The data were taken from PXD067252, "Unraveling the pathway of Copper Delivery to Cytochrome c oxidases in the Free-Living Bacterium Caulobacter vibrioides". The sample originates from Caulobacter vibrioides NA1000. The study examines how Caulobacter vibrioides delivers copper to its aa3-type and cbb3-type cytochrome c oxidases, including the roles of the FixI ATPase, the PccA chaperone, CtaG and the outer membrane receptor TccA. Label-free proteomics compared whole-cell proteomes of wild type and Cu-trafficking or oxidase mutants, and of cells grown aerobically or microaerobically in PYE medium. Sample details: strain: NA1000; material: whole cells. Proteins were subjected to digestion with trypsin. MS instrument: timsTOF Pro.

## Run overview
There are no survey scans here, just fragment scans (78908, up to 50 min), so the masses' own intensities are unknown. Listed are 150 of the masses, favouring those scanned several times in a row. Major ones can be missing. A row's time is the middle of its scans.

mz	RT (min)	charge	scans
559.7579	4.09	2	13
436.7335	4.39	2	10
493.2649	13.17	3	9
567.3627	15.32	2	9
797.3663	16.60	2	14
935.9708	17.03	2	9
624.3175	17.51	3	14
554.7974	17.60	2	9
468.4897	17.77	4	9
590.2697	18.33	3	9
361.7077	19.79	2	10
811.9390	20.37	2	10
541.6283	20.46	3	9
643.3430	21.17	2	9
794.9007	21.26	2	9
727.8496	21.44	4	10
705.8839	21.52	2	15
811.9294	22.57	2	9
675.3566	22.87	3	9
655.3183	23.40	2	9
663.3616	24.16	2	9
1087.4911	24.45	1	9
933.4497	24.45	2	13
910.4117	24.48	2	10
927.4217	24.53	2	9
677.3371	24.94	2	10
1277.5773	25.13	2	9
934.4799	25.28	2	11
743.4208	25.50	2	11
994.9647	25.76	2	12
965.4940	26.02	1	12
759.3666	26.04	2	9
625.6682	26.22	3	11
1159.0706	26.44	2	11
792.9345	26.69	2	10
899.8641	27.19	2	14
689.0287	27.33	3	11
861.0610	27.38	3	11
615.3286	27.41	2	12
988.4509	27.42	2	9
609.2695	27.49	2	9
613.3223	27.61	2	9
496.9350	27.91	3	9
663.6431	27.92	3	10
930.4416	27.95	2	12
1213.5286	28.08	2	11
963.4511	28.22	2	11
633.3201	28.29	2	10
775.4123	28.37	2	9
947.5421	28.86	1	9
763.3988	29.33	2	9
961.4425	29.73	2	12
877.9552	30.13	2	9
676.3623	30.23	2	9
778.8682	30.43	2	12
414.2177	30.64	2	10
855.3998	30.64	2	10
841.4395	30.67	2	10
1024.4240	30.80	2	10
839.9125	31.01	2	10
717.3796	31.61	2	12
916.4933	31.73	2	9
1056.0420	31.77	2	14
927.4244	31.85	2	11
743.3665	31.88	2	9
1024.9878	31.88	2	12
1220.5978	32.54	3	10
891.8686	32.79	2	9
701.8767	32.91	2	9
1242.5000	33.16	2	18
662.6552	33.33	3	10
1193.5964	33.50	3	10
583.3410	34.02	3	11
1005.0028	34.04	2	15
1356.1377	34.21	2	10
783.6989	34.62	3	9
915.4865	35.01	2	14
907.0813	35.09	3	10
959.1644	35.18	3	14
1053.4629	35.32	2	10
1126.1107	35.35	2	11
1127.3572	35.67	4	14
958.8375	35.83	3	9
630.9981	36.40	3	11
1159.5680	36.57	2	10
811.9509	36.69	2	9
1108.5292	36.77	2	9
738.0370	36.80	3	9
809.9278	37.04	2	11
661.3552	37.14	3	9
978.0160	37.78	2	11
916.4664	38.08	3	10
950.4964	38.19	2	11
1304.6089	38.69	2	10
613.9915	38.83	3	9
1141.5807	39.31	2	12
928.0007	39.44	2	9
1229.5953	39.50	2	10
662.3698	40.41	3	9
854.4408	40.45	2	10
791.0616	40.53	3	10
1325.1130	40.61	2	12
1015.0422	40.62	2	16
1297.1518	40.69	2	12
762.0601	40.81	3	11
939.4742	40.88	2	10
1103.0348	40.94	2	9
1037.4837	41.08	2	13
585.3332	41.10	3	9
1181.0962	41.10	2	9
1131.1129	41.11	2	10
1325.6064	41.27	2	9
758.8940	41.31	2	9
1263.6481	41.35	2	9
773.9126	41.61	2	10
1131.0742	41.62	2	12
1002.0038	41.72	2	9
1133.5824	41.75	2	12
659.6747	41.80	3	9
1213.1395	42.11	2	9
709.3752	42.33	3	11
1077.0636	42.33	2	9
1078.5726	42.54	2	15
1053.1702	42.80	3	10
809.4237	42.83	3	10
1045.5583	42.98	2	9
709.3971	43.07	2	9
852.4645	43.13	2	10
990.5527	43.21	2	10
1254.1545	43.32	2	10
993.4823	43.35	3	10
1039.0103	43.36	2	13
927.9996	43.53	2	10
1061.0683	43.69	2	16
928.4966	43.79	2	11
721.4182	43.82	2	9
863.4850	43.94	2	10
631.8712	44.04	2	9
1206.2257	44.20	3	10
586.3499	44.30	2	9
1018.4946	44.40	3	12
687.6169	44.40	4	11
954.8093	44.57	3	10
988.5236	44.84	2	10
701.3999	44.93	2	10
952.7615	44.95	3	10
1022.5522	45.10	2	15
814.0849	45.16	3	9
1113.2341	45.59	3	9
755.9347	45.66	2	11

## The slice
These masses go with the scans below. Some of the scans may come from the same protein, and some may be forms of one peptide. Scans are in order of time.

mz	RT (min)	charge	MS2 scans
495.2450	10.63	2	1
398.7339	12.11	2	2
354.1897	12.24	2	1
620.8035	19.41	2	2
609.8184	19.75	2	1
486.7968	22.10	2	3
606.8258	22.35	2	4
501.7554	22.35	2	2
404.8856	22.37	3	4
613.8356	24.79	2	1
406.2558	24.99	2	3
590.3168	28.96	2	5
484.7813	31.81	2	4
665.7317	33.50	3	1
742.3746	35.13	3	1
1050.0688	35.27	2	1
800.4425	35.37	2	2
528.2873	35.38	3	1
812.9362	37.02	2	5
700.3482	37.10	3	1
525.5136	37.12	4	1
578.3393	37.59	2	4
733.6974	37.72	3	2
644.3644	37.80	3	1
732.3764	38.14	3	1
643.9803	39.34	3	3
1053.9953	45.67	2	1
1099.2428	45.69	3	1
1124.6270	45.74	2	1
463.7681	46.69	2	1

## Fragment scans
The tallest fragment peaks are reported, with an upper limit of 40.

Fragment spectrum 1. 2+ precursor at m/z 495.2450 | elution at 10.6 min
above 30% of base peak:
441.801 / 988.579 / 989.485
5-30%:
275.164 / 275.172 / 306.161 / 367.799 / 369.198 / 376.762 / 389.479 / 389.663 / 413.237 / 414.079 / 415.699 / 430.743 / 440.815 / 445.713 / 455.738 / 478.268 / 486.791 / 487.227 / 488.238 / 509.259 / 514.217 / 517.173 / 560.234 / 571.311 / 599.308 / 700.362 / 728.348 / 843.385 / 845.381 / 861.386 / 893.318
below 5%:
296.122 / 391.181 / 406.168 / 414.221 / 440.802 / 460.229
Suggested sequence: RHFSAEDK
Probability: 0.90
From: Transposase (CCNA_00661, A0A0H3C6B3)
Matched peaks: 989.485 (parent), 728.348 (b(6)), 843.385 (b(7)), 599.308 (b(5)), 571.311 (a(5)), 413.237 (a(3)), 391.181 (y(3))

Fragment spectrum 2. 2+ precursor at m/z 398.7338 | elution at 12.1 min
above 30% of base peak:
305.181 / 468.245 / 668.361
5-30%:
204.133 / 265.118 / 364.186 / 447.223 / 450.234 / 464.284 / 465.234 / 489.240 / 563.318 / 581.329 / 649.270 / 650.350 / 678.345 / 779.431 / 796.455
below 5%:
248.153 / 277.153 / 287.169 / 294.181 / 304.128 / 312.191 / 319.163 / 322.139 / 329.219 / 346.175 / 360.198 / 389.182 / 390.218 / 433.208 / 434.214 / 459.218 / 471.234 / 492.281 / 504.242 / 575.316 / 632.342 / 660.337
Suggested sequence: KSLYTGK
Probability: 0.99
From: Large ribosomal subunit protein bL25 (rplY, B8GZU9)
Matched peaks: 668.361 (y(6)), 305.181 (y(3)), 468.245 (y(4)), 581.329 (y(5)), 650.350 (b(6)), 364.186 (internal SLY), 450.234 (y(4)-H2O), 465.234 (internal SLYT), 265.118 (internal YT), 563.318 (y(5)-H2O), 204.133 (y(2)), 464.284 (a(4)), 796.455 (parent), 287.169 (y(3)-H2O), 575.316 (b(5)-H2O), 322.139 (internal YTG), 329.219 (b(3)), 304.128 (internal YTG-H2O), 390.218 (parent-NH3++), 312.191 (b(3)-NH3), 346.175 (internal SLY-H2O), 492.281 (b(4)), 632.342 (b(6)-H2O), 277.153 (internal LY)

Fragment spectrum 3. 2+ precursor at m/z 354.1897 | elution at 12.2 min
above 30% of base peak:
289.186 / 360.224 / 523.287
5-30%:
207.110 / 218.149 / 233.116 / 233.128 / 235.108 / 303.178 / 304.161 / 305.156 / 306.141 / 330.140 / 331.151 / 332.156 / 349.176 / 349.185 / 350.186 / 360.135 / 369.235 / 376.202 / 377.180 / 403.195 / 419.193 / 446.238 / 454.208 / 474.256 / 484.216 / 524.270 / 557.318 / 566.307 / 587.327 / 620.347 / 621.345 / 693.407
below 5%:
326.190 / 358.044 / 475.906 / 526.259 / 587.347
Suggested sequence: SPYAAAK
Probability: 0.99
From: GDP-mannose 4,6-dehydratase (gmd, A0A0H3C5Y5)
Matched peaks: 360.224 (y(4)), 523.287 (y(5)), 289.186 (y(3)), 403.195 (internal PYAA), 377.180 (internal YAAA), 330.140 (b(3)-H2O), 218.149 (y(2)), 419.193 (b(4)), 235.108 (internal YA), 620.347 (y(6))

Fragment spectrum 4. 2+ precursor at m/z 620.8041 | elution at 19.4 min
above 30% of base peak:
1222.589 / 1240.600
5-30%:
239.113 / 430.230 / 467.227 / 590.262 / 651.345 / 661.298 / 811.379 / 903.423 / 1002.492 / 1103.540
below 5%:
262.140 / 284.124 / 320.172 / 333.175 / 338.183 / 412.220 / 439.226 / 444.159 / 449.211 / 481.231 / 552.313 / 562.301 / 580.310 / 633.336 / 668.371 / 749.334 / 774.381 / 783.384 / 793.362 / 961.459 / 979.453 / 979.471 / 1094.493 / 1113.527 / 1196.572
Suggested sequence: HTVELAC[+57.0215]PADK
Probability: 0.99
From: Large ribosomal subunit protein bL25 (rplY, B8GZU9)
Matched peaks: 1240.600 (parent), 430.230 (y(4)), 1002.492 (y(9)), 1103.540 (y(10)), 590.262 (y(5)), 811.379 (b(7)), 903.423 (y(8)), 661.298 (y(6)), 651.345 (b(6)), 239.113 (b(2)), 467.227 (b(4)), 774.381 (y(7)), 633.336 (b(6)-H2O), 580.310 (b(5)), 793.362 (b(7)-H2O), 284.124 (internal PAD), 333.175 (y(3)), 783.384 (a(7)), 1094.493 (b(10)), 262.140 (y(2)), 338.183 (b(3)), 552.313 (a(5)), 320.172 (b(3)-H2O), 961.459 (b(9)-H2O), 412.220 (y(4)-H2O), 562.301 (b(5)-H2O), 449.211 (b(4)-H2O), 979.471 (b(9)), 481.231 (b(9)-H2O++)

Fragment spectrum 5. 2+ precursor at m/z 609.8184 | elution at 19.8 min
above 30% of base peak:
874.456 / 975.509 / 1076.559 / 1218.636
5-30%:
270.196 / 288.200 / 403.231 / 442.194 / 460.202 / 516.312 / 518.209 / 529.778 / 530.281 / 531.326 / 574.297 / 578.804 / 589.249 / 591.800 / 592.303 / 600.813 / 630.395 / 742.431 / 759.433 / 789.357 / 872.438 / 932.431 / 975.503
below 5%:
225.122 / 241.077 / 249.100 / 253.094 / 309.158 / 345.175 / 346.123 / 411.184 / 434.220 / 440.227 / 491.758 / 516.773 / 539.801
Suggested sequence: AATTDEVKDLR
Probability: 0.99
From: Transposase (CCNA_00661, A0A0H3C6B3)
Matched peaks: 1218.636 (parent), 1076.559 (y(9)), 975.509 (y(8)), 874.456 (y(7)), 288.200 (y(2)), 630.395 (y(5)), 600.813 (parent-H2O++), 531.326 (y(4)), 759.433 (y(6)), 574.297 (y(10)++), 403.231 (y(3)), 460.202 (b(5)), 442.194 (b(5)-H2O), 529.778 (y(9)-H2O++), 530.281 (y(9)-H2O++ isotope), 589.249 (b(6)), 346.123 (internal TDE), 345.175 (b(4))

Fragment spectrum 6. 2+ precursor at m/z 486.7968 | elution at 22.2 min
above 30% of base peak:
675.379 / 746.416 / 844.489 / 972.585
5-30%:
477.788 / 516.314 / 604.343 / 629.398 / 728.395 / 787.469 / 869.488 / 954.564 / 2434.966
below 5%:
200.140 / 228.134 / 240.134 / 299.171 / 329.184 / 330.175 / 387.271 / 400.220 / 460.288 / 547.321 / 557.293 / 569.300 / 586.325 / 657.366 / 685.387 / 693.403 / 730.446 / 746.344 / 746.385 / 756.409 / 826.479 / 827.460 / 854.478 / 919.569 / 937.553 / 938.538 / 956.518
Suggested sequence: KGGTLEVIR
Probability: 0.99
From: Large ribosomal subunit protein bL25 (rplY, B8GZU9)
Matched peaks: 972.585 (parent), 844.489 (y(8)), 787.469 (y(7)), 629.398 (y(5)), 477.788 (parent-H2O++), 516.314 (y(4)), 387.271 (y(3)), 730.446 (y(6)), 685.387 (b(7)), 826.479 (y(8)-H2O), 827.460 (y(8)-NH3), 586.325 (b(6)), 329.184 (internal GGTL)

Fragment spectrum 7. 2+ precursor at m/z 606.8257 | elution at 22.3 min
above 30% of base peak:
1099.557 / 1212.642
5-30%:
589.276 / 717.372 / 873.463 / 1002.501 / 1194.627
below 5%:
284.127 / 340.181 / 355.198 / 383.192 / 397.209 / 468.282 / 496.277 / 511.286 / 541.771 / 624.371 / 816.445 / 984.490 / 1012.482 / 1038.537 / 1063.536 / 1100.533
Suggested sequence: LPEGVKPAMDR
Probability: 0.99
From: Large ribosomal subunit protein bL25 (rplY, B8GZU9)
Matched peaks: 1212.642 (parent), 1099.557 (y(10)), 589.276 (y(5)), 1002.501 (y(9)), 873.463 (y(8)), 717.372 (y(6)), 468.282 (a(5)), 624.371 (b(6)), 383.192 (internal PEGV), 816.445 (y(7)), 397.209 (b(4)), 496.277 (b(5)), 984.490 (y(9)-H2O), 541.771 (y(10)-NH3++), 1038.537 (b(10)), 511.286 (internal PEGVK)

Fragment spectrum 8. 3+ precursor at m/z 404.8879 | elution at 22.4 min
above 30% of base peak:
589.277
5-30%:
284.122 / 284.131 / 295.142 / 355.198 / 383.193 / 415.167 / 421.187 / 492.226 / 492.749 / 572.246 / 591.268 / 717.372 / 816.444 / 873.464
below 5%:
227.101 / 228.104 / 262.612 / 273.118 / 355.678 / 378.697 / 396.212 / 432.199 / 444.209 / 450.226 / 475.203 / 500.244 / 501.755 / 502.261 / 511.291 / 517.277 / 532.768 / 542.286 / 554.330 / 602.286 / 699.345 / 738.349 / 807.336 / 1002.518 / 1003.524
Same neutral mass as scan 7, in a different charge state and at about the same time. The peaks in common include scan 7's y(5), y(6), y(7), y(8) and y(9).
Suggested sequence: LPEGVKPAMDR
Probability: 0.99
From: Large ribosomal subunit protein bL25 (rplY, B8GZU9)
Matched peaks: 589.277 (y(5)), 492.226 (y(4)), 717.372 (y(6)), 284.122 (internal PEG), 873.464 (y(8)), 383.193 (internal PEGV), 421.187 (y(3)), 572.246 (y(5)-NH3), 415.167 (internal PAMD), 816.444 (y(7)), 295.142 (y(5)++), 492.749 (y(9)-H2O++), 475.203 (y(4)-NH3), 511.291 (internal PEGVK), 227.101 (internal PE), 1003.524 (y(9) isotope), 1002.518 (y(9)), 501.755 (y(9)++), 273.118 (y(2)-NH3)

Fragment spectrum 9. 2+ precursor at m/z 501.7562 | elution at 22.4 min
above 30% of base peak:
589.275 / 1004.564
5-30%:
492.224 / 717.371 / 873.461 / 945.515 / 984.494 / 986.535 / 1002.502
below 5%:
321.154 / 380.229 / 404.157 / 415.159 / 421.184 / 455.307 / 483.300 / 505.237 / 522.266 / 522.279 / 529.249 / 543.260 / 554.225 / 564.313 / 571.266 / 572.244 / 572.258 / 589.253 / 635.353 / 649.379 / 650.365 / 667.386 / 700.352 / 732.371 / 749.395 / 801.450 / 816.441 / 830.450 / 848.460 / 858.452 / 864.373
Compared with scan 7, the neutral mass is about 210.14 Da lighter. Recurring here: scan 7's y(5), y(6), y(7) and y(8).
Suggested sequence: EGVKPAMDR
Probability: 0.99
From: Large ribosomal subunit protein bL25 (rplY, B8GZU9)
Matched peaks: 589.275 (y(5)), 1002.502 (parent), 717.371 (y(6)), 492.224 (y(4)), 873.461 (y(8)), 572.244 (y(5)-NH3), 421.184 (y(3)), 404.157 (y(3)-NH3), 564.313 (b(6)-H2O), 816.441 (y(7)), 571.266 (y(5)-H2O)

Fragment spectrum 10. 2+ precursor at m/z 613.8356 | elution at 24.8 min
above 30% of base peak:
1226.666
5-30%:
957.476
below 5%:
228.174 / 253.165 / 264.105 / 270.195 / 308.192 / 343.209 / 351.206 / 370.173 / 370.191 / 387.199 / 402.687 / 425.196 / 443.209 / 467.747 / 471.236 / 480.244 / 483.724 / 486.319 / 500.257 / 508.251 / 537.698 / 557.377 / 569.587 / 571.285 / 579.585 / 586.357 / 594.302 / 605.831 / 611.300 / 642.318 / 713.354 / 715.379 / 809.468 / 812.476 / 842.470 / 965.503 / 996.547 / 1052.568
Suggested sequence: LRPFAPSAPDR
Probability: 0.90
From: HAD family hydrolase (CCNA_02548, A0A0H3CA24)
Matched peaks: 1226.666 (parent), 957.476 (y(9)), 387.199 (y(3)), 642.318 (y(6)), 713.354 (y(7)), 253.165 (b(2)-NH3), 370.173 (y(3)-NH3), 1052.568 (b(10)), 270.195 (b(2))

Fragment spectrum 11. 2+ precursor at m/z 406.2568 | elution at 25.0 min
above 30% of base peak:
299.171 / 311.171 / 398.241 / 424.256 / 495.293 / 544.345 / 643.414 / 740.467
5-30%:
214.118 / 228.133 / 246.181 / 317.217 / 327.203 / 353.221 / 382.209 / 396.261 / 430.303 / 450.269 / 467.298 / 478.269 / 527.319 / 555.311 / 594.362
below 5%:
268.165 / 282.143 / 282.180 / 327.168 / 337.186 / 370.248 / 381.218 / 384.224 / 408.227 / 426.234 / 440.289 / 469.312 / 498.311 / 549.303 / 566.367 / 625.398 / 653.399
Suggested sequence: APVNIAVK
Probability: 0.99
From: Large ribosomal subunit protein bL25 (rplY, B8GZU9)
Matched peaks: 643.414 (y(6)), 544.345 (y(5)), 740.467 (y(7)), 495.293 (b(5)), 311.171 (internal PVN), 398.241 (internal VNIA), 299.171 (internal NIA), 424.256 (internal PVNI), 317.217 (y(3)), 467.298 (a(5)), 430.303 (y(4)), 327.203 (internal VNI), 246.181 (y(2)), 527.319 (y(5)-NH3), 228.133 (internal NI), 478.269 (b(5)-NH3), 382.209 (b(4)), 594.362 (internal PVNIAV), 214.118 (internal VN), 268.165 (b(3)), 549.303 (b(6)-NH3)

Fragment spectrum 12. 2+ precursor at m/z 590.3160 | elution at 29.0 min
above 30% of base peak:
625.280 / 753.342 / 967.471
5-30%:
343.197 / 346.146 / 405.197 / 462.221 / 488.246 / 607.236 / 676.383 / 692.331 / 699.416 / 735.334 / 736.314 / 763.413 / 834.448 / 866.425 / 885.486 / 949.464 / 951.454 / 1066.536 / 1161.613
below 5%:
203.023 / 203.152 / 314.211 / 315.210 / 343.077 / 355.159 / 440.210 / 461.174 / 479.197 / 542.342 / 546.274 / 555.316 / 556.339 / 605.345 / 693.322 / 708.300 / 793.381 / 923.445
Suggested sequence: LVTLQYGEEK
Probability: 0.99
From: Large ribosomal subunit protein bL25 (rplY, B8GZU9)
Matched peaks: 967.471 (y(8)), 625.280 (y(5)), 753.342 (y(6)), 866.425 (y(7)), 736.314 (y(6)-NH3), 949.464 (y(8)-H2O), 462.221 (y(4)), 1066.536 (y(9)), 735.334 (y(6)-H2O), 343.197 (internal TLQ), 405.197 (y(3)), 314.211 (b(3))

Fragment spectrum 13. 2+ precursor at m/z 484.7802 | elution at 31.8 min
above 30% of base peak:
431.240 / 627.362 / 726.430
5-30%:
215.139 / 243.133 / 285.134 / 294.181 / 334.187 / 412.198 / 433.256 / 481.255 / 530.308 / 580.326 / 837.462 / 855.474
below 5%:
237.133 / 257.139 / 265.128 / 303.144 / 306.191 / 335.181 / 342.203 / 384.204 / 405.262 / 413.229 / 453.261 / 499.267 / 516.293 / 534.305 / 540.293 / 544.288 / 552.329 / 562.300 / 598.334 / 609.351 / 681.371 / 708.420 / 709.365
Suggested sequence: IEVPVHFK
Probability: 0.99
From: Large ribosomal subunit protein bL25 (rplY, B8GZU9)
Matched peaks: 627.362 (y(5)), 726.430 (y(6)), 431.240 (y(3)), 855.474 (y(7)), 243.133 (b(2)), 334.187 (internal PVH), 215.139 (a(2)), 481.255 (internal PVHF), 285.134 (internal HF), 433.256 (internal VPVH), 530.308 (y(4)), 837.462 (y(7)-H2O), 294.181 (y(2)), 257.139 (internal HF-CO), 413.229 (y(3)-H2O), 237.133 (internal VH), 384.204 (internal VHF), 342.203 (b(3))

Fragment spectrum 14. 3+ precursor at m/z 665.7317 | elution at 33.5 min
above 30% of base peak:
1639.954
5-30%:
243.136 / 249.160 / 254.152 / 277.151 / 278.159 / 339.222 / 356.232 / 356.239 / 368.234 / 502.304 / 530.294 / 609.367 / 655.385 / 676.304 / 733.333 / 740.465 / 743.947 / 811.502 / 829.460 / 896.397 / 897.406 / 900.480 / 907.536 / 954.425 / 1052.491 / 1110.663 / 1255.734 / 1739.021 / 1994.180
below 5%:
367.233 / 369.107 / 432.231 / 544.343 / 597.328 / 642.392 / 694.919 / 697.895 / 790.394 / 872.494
Suggested sequence: AGKVPGVLYGGGKAPVNIAVK
Probability: 0.90
From: Large ribosomal subunit protein bL25 (rplY, B8GZU9)
Matched peaks: 1639.954 (y(17)), 356.232 (b(4)), 1110.663 (y(12)), 1739.021 (y(18)), 740.465 (y(7)), 811.502 (y(8)), 530.294 (internal PGVLY), 609.367 (b(7)), 544.343 (y(5)), 367.233 (internal PGVL)

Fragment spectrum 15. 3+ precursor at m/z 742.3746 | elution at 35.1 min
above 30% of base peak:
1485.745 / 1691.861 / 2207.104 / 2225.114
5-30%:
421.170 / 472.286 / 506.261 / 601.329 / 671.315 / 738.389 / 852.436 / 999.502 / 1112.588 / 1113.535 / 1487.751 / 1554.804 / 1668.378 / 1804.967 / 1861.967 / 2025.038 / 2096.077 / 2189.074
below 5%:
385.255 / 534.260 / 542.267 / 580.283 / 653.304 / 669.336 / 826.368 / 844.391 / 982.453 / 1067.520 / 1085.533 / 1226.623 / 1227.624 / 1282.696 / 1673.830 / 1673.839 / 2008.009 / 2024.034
Suggested sequence: EAYGIHASNGILFNHESPLR
Probability: 0.99
From: GDP-mannose 4,6-dehydratase (gmd, A0A0H3C5Y5)
Matched peaks: 2225.114 (parent), 1691.861 (y(15)), 852.436 (y(7)), 738.389 (y(6)), 1861.967 (y(17)), 999.502 (y(8)), 601.329 (y(5)), 2025.038 (y(18)), 1112.588 (y(9)), 1554.804 (y(14)), 1487.751 (b(14)), 472.286 (y(4)), 1113.535 (b(11)), 1804.967 (y(16)), 421.170 (b(4)), 671.315 (b(6)), 2096.077 (y(19)), 506.261 (a(5)), 2008.009 (y(18)-NH3), 1673.839 (y(15)-H2O), 385.255 (y(3)), 1282.696 (y(11)), 1085.533 (a(11)), 534.260 (b(5)), 1227.624 (b(12) isotope), 982.453 (b(10)-H2O), 1226.623 (b(12)), 653.304 (b(6)-H2O)

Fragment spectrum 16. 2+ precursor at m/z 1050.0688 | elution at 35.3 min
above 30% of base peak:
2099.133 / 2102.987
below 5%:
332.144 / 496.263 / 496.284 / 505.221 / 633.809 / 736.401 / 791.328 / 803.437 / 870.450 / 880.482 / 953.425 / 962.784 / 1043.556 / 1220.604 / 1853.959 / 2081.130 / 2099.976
Suggested sequence: LPEGVKPAMDRDFVIANVK
Probability: 0.60
From: Large ribosomal subunit protein bL25 (rplY, B8GZU9), if the peptide is right
Matched peaks: 2099.133 (parent), 1853.959 (b(17)), 870.450 (b(16)++), 880.482 (y(16)++), 496.284 (b(5))

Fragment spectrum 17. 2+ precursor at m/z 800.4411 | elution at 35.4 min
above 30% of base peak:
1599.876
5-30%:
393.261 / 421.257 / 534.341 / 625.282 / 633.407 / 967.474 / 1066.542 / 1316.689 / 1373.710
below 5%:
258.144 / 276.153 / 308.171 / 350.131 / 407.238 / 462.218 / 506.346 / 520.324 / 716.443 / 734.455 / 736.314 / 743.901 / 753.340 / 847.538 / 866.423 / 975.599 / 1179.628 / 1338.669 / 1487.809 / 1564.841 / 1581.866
Relative to scan 12, the neutral mass is about 420.25 Da heavier. The peaks in common include that scan's y(4), y(5), y(6), y(7), y(8) and y(9). Moved by the same mass: scan 12's b(3) to 734.455 (b(7) here).
Suggested sequence: LLGHLVTLQYGEEK
Probability: 0.99
From: Large ribosomal subunit protein bL25 (rplY, B8GZU9)
Matched peaks: 1599.876 (parent), 1373.710 (y(12)), 534.341 (b(5)), 421.257 (b(4)), 1066.542 (y(9)), 1316.689 (y(11)), 967.474 (y(8)), 633.407 (b(6)), 625.282 (y(5)), 393.261 (a(4)), 506.346 (a(5)), 1179.628 (y(10)), 462.218 (y(4)), 753.340 (y(6)), 308.171 (internal LGH), 734.455 (b(7)), 866.423 (y(7)), 975.599 (b(9)), 407.238 (internal GHLV), 847.538 (b(8)), 276.153 (y(2)), 743.901 (y(13)++), 736.314 (y(6)-NH3), 716.443 (b(7)-H2O), 258.144 (y(2)-H2O)

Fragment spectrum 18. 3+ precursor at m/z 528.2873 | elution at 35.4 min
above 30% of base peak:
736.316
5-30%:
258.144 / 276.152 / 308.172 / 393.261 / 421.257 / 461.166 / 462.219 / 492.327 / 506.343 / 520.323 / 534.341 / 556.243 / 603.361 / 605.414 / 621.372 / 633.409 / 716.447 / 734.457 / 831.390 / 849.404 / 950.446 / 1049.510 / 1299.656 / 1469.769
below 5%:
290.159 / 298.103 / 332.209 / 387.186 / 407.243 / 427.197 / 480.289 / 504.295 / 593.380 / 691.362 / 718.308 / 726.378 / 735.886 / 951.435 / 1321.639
Compared with scan 17, this peptide measures about 17.03 Da lighter. Recurring here: that scan's b(4), b(5), b(6), b(7), y(2) and y(4). Shifted by that mass: scan 17's y(6) to 736.316, y(7) to 849.404, y(8) to 950.446, y(9) to 1049.510, y(11) to 1299.656.
Suggested sequence: LLGHLVTLQ[-17.0265]YGEEK
Probability: 0.75
From: Large ribosomal subunit protein bL25 (rplY, B8GZU9), if the peptide is right
Matched peaks: 736.316 (y(6)), 421.257 (b(4)), 633.409 (b(6)), 308.172 (internal LGH), 831.390 (y(7)-H2O), 534.341 (b(5)), 950.446 (y(8)), 393.261 (a(4)), 716.447 (b(7)-H2O), 734.457 (b(7)), 506.343 (a(5)), 1049.510 (y(9)), 461.166 (internal Q[-17.0265]YGE), 605.414 (a(6)), 462.219 (y(4)), 1469.769 (y(13)), 1299.656 (y(11)), 258.144 (y(2)-H2O), 276.152 (y(2)), 849.404 (y(7)), 407.243 (internal GHLV), 718.308 (y(6)-H2O), 387.186 (y(3)-H2O), 726.378 (y(13)-H2O++)

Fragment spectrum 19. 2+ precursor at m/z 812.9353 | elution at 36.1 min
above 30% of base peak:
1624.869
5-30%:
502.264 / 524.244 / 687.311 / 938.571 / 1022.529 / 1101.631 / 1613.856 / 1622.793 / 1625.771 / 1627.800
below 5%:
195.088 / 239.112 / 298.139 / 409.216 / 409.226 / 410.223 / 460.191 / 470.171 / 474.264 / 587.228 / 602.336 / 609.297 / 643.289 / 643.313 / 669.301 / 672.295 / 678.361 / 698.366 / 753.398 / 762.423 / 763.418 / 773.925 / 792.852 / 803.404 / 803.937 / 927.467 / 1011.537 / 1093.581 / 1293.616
Suggested sequence: THGLDYPLIINSGPK
Probability: 0.90
From: HAD family hydrolase (CCNA_02548, A0A0H3CA24)
Matched peaks: 1624.869 (parent), 502.264 (y(5)), 938.571 (y(9)), 687.311 (b(6)), 524.244 (b(5)), 1101.631 (y(10)), 803.937 (parent-H2O++), 409.216 (b(4)), 239.112 (b(2)), 753.398 (y(14)-H2O++), 762.423 (y(14)++), 669.301 (b(6)-H2O)

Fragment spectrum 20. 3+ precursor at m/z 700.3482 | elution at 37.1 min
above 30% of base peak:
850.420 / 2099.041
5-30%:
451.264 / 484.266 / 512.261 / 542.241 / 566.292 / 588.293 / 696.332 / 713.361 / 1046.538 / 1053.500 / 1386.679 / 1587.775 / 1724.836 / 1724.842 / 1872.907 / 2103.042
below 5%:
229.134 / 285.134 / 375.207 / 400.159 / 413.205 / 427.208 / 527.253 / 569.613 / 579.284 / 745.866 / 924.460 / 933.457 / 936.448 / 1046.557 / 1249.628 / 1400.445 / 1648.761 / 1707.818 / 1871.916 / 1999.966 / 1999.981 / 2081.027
Suggested sequence: VQFHPVTDEPVHFDLYR
Probability: 0.99
From: Large ribosomal subunit protein bL25 (rplY, B8GZU9)
Matched peaks: 2099.041 (parent), 850.420 (y(6)), 1587.775 (y(13)), 512.261 (b(4)), 713.361 (y(5)), 1046.538 (y(8)), 1872.907 (y(15) isotope), 566.292 (y(4)), 1386.679 (b(12)), 1053.500 (b(9)), 1724.842 (y(14)), 451.264 (y(3)), 696.332 (y(11)++), 484.266 (a(4)), 588.293 (y(9)++), 924.460 (b(8)), 1249.628 (b(11)), 1871.916 (y(15)), 1999.966 (y(16)), 375.207 (b(3)), 285.134 (internal FH), 1707.818 (y(14)-NH3), 1648.761 (b(14)), 413.205 (internal PVTD), 579.284 (y(9)-H2O++), 936.448 (y(15)++), 400.159 (internal HFD), 745.866 (y(12)++), 527.253 (b(9)++)

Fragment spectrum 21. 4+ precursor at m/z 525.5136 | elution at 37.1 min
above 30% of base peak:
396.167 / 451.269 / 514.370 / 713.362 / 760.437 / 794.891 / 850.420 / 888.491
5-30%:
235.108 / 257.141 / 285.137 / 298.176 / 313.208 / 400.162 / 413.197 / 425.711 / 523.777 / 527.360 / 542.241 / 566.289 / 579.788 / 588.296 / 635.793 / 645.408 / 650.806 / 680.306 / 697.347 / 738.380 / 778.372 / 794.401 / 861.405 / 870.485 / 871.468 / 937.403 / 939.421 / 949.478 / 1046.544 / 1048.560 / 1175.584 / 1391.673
The same neutral mass as scan 20, at another charge and at about the same time. Shared peaks include that scan's y(3), y(4), y(5), y(6), y(8) and y(9)++.
Suggested sequence: VQFHPVTDEPVHFDLYR
Probability: 0.99
From: Large ribosomal subunit protein bL25 (rplY, B8GZU9)
Matched peaks: 713.362 (y(5)), 850.420 (y(6)), 451.269 (y(3)), 523.777 (y(8)++), 425.711 (y(6)++), 566.289 (y(4)), 588.296 (y(9)++), 298.176 (internal PVT), 579.788 (y(9)-NH3++), 794.401 (y(13)++), 949.478 (y(7)), 1391.673 (y(11)), 1046.544 (y(8)), 1175.584 (y(9)), 285.137 (internal FH), 400.162 (internal HFD), 257.141 (internal FH-CO)

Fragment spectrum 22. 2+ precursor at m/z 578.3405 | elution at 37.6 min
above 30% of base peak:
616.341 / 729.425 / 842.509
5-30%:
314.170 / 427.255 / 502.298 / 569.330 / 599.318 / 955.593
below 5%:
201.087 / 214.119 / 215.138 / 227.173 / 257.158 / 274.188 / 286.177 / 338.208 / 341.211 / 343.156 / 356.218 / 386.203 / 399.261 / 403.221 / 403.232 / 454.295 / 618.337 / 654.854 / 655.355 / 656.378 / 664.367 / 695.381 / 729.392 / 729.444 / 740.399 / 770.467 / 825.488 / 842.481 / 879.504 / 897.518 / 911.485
Suggested sequence: AEIILNVEVR
Probability: 0.99
From: Large ribosomal subunit protein bL25 (rplY, B8GZU9)
Matched peaks: 729.425 (y(6)), 842.509 (y(7)), 616.341 (y(5)), 955.593 (y(8)), 314.170 (b(3)), 502.298 (y(4)), 427.255 (b(4)), 569.330 (parent-H2O++), 599.318 (y(5)-NH3), 274.188 (y(2)), 286.177 (a(3)), 386.203 (y(3)-NH3), 403.232 (y(3)), 399.261 (a(4)), 201.087 (b(2)), 356.218 (internal EII), 825.488 (y(7)-NH3), 227.173 (internal II), 257.158 (y(2)-NH3), 214.119 (internal NV), 338.208 (internal EII-H2O)

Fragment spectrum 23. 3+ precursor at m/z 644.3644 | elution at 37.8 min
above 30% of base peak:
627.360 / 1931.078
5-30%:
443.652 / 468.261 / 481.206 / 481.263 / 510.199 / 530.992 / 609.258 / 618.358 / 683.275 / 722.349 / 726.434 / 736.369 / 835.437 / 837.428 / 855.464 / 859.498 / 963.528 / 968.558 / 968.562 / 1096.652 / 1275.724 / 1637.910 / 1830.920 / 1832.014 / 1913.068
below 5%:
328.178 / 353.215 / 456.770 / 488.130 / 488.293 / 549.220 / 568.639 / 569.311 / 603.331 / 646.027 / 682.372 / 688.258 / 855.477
Compared with scan 13, this peptide measures about 962.53 Da heavier. The peaks in common include that scan's y(5), y(6) and y(7).
Suggested sequence: VDEHQLIKIEVPVHFK
Probability: 0.99
From: Large ribosomal subunit protein bL25 (rplY, B8GZU9)
Matched peaks: 1931.078 (parent), 627.360 (y(5)), 968.558 (y(8)), 722.349 (b(6)), 835.437 (b(7)), 1096.652 (y(9)), 726.434 (y(6)), 609.258 (b(5)), 1637.910 (b(14)), 963.528 (b(8)), 1832.014 (y(15)), 481.206 (b(4)), 510.199 (internal DEHQ), 855.477 (y(7)), 603.331 (b(10)++)

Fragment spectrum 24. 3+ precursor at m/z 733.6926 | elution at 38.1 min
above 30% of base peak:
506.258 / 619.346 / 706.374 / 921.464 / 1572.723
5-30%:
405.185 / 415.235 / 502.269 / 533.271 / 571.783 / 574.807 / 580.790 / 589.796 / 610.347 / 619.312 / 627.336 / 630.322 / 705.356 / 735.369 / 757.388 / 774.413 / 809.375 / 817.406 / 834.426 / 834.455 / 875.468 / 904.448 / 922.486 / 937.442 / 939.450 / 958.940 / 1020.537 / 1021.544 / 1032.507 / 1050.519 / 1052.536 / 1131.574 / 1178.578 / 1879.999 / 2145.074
Suggested sequence: N[+0.9840]KSGSWRFGQEGVASVGFER
Probability: 0.45
From: DUF2975 domain-containing protein (CCNA_03380, A0A0H3CBG0), if the peptide is right
Matched peaks: 921.464 (y(9)), 904.448 (y(9)-NH3), 1032.507 (y(10)-H2O), 589.796 (y(11)++), 580.790 (y(11)-H2O++), 1050.519 (y(10)), 1178.578 (y(11)), 817.406 (b(7)), 939.450 (b(18)-H2O++)

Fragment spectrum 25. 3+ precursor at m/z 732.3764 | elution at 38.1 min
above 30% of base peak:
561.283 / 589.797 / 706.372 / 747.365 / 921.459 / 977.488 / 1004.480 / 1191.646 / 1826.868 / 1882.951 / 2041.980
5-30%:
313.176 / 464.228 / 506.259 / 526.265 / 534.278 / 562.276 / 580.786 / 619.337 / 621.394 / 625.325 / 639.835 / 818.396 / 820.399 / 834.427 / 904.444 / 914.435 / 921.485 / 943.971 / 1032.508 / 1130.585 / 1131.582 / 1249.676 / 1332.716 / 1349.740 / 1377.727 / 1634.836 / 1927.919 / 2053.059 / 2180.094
Suggested sequence: AAVAPVRPAQTEWAWPGMTR
Probability: 0.90
From: Uncharacterized protein (CCNA_00897, A0A0H3C830)
Matched peaks: 1882.951 (y(16)), 561.283 (y(5)), 1004.480 (y(8)), 1191.646 (b(12)), 747.365 (y(6)), 977.488 (y(17)++), 818.396 (y(7)), 1377.727 (b(13)), 2053.059 (y(18)), 1349.740 (a(13)), 1634.836 (b(15)), 464.228 (y(4))
Likely interfering peptide: QIKQEFFEQVSQSITETR (3+, m/z 733.38): 506.259 (y(4)), 619.337 (y(5)), 706.372 (y(6)), 834.427 (y(7)), 921.459 (y(8)), 921.485 (b(7))

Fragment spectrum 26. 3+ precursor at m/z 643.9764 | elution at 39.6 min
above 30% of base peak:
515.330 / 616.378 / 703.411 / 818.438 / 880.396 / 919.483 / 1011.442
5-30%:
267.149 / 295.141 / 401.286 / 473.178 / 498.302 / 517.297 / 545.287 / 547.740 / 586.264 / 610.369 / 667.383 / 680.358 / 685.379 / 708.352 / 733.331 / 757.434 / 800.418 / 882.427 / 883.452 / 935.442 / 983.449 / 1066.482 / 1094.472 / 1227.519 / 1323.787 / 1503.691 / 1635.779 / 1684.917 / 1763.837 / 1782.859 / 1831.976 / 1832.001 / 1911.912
Suggested sequence: FFLHYGDMTDSTNLIR
Probability: 0.99
From: GDP-mannose 4,6-dehydratase (gmd, A0A0H3C5Y5)
Matched peaks: 703.411 (y(6)), 818.438 (y(7)), 880.396 (b(7)), 515.330 (y(4)), 616.378 (y(5)), 1011.442 (b(8)), 919.483 (y(8)), 545.287 (b(4)), 800.418 (y(7)-H2O), 401.286 (y(3)), 1094.472 (b(9)-H2O), 983.449 (a(8)), 708.352 (b(5)), 1227.519 (b(10)), 473.178 (internal HYGD), 267.149 (a(2)), 498.302 (y(4)-NH3), 680.358 (a(5)), 1782.859 (y(15)), 295.141 (b(2)), 1635.779 (y(14)), 547.740 (b(9)-H2O++)
Likely interfering peptide: VFTEMKPDIIFHAAALK (3+, m/z 644.35): 610.369 (y(6)), 757.434 (y(7)), 1323.787 (y(12)), 1684.917 (y(15)), 1831.976 (y(16))

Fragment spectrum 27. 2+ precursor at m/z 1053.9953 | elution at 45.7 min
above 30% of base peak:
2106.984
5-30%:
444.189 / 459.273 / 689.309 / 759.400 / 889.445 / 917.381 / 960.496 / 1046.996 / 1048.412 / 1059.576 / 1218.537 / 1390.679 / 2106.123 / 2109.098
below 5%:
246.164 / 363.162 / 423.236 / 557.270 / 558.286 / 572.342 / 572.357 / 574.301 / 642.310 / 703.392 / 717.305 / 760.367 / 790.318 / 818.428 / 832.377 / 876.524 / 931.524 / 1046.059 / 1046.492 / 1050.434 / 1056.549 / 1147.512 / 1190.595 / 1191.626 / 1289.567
Suggested sequence: WEQLC[+57.0215]AEMVAADMINVAR
Probability: 0.99
From: GDP-mannose 4,6-dehydratase (gmd, A0A0H3C5Y5)
Matched peaks: 2106.984 (parent), 444.189 (b(3)), 960.496 (y(9)), 889.445 (y(8)), 459.273 (y(4)), 917.381 (b(7)), 1059.576 (y(10)), 1218.537 (b(10)), 689.309 (a(5)), 1048.412 (b(8)), 1390.679 (y(13)), 572.357 (y(5)), 1147.512 (b(9)), 557.270 (b(4)), 703.392 (y(6)), 1289.567 (b(11)), 717.305 (b(5)), 1190.595 (y(11)), 818.428 (y(7))

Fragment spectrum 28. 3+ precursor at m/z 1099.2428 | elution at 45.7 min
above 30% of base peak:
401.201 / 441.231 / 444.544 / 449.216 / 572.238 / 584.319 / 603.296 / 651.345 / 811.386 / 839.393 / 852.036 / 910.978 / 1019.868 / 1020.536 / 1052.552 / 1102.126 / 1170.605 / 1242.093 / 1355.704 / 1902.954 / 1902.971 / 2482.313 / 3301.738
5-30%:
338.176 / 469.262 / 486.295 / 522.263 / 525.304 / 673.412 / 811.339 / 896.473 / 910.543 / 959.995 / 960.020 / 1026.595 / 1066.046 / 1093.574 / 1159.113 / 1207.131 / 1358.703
Against scan 4, this peptide measures about 2055.11 Da heavier. Shared peaks include that scan's b(3), b(6) and b(7).
Suggested sequence: HTVELAC[+57.0215]PADKIPEELVIDLAGHDIGDVIR
Probability: 0.90
From: Large ribosomal subunit protein bL25 (rplY, B8GZU9)
Matched peaks: 1902.971 (b(17)), 449.216 (b(4)-H2O), 1052.552 (y(10)), 651.345 (b(6)), 1019.868 (y(28)+++), 603.296 (b(11)-NH3++), 811.386 (b(7)), 338.176 (b(3)), 1159.113 (y(21)++), 1066.046 (b(19)++), 1093.574 (parent-NH3+++), 525.304 (internal PADKI), 1358.703 (y(25)++)

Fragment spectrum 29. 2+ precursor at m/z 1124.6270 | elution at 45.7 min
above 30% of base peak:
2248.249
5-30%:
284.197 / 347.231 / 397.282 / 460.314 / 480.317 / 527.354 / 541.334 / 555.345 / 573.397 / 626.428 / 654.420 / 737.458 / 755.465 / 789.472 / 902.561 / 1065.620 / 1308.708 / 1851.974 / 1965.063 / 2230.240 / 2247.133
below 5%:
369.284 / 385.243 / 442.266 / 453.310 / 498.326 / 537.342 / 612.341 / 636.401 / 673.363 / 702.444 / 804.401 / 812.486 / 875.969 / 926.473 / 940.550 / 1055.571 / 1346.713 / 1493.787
Suggested sequence: VALITGVTGQDGAYLSELLLSK
Probability: 0.99
From: GDP-mannose 4,6-dehydratase (gmd, A0A0H3C5Y5)
Matched peaks: 2248.249 (parent), 654.420 (b(7)), 1851.974 (y(18)), 1965.063 (y(19)), 755.465 (b(8)), 737.458 (b(8)-H2O), 460.314 (y(4)), 555.345 (b(6)), 347.231 (y(3)), 789.472 (y(7)), 284.197 (b(3)), 397.282 (b(4)), 573.397 (y(5)), 902.561 (y(8)), 626.428 (a(7)), 527.354 (a(6)), 1308.708 (y(12)), 480.317 (b(5)-H2O), 1065.620 (y(9)), 940.550 (b(10)), 498.326 (b(5)), 1055.571 (b(11)), 702.444 (y(6)), 812.486 (b(9)), 385.243 (internal LITG), 369.284 (a(4)), 1346.713 (b(14)), 875.969 (y(17)++), 636.401 (b(7)-H2O), 537.342 (b(6)-H2O), 1493.787 (y(14))

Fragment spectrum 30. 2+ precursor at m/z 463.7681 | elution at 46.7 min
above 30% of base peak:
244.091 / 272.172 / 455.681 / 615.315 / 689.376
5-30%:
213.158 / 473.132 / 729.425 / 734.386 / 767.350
Suggested sequence: VLVEVDPR
Probability: 0.90
From: GDP-mannose 4,6-dehydratase (gmd, A0A0H3C5Y5)
Matched peaks: 615.315 (y(5)), 272.172 (y(2)), 213.158 (b(2))

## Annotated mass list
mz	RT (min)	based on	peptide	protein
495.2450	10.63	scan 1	RHFSAEDK	Transposase (A0A0H3C6B3)
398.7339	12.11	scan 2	KSLYTGK	rplY
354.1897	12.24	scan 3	SPYAAAK	gmd
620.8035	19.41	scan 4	HTVELAC[+57.0215]PADK	rplY
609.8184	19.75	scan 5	AATTDEVKDLR	Transposase (A0A0H3C6B3)
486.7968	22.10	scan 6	KGGTLEVIR	rplY
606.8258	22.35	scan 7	LPEGVKPAMDR	rplY
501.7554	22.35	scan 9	EGVKPAMDR	rplY
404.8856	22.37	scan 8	LPEGVKPAMDR	rplY
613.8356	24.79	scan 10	LRPFAPSAPDR	HAD family hydrolase (A0A0H3CA24)
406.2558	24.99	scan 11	APVNIAVK	rplY
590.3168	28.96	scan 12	LVTLQYGEEK	rplY
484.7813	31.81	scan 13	IEVPVHFK	rplY
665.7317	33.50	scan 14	AGKVPGVLYGGGKAPVNIAVK	rplY
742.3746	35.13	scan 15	EAYGIHASNGILFNHESPLR	gmd
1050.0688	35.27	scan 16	LPEGVKPAMDRDFVIANVK (uncertain)	rplY, if the peptide is right
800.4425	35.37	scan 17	LLGHLVTLQYGEEK	rplY
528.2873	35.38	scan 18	LLGHLVTLQ[-17.0265]YGEEK (uncertain)	rplY, if the peptide is right
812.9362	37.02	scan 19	THGLDYPLIINSGPK	HAD family hydrolase (A0A0H3CA24)
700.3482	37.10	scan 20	VQFHPVTDEPVHFDLYR	rplY
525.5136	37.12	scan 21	VQFHPVTDEPVHFDLYR	rplY
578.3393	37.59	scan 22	AEIILNVEVR	rplY
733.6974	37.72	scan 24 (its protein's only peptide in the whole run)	N[+0.9840]KSGSWRFGQEGVASVGFER (only a guess)	DUF2975 domain-containing protein (A0A0H3CBG0), if the peptide is right (rests on one peptide)
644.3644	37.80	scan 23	VDEHQLIKIEVPVHFK	rplY
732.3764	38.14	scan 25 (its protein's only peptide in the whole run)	AAVAPVRPAQTEWAWPGMTR	Uncharacterized protein (A0A0H3C830) (rests on one peptide)
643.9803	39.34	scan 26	FFLHYGDMTDSTNLIR	gmd
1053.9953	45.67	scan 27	WEQLC[+57.0215]AEMVAADMINVAR	gmd
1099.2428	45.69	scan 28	HTVELAC[+57.0215]PADKIPEELVIDLAGHDIGDVIR	rplY
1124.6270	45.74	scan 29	VALITGVTGQDGAYLSELLLSK	gmd
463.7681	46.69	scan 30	VLVEVDPR	gmd

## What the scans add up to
- Scans 1 and 5: 2 peptides of Transposase (CCNA_00661, A0A0H3C6B3). These scans cover residues 45-52 and 102-112 of its 144 residues.
- Scans 2, 4, 6, 7, 8, 9, 11, 12, 13, 14, 17, 20, 21, 22, 23 and 28: 14 peptides of Large ribosomal subunit protein bL25 (rplY, B8GZU9). These scans cover residues 2-11, 25-45, 51-71, 79-111, 121-159 and 165-175 of its 197 residues. Scans 16 and 18 may belong here too.
- Scans 3, 15, 26, 27, 29 and 30: 6 peptides of GDP-mannose 4,6-dehydratase (gmd, A0A0H3C5Y5). These scans cover residues 9-30, 63-78, 160-166, 178-197, 298-305 and 334-351 of its 358 residues.
- Scans 10 and 19: 2 peptides of HAD family hydrolase (CCNA_02548, A0A0H3CA24). These scans cover residues 125-139 and 185-195 of its 215 residues.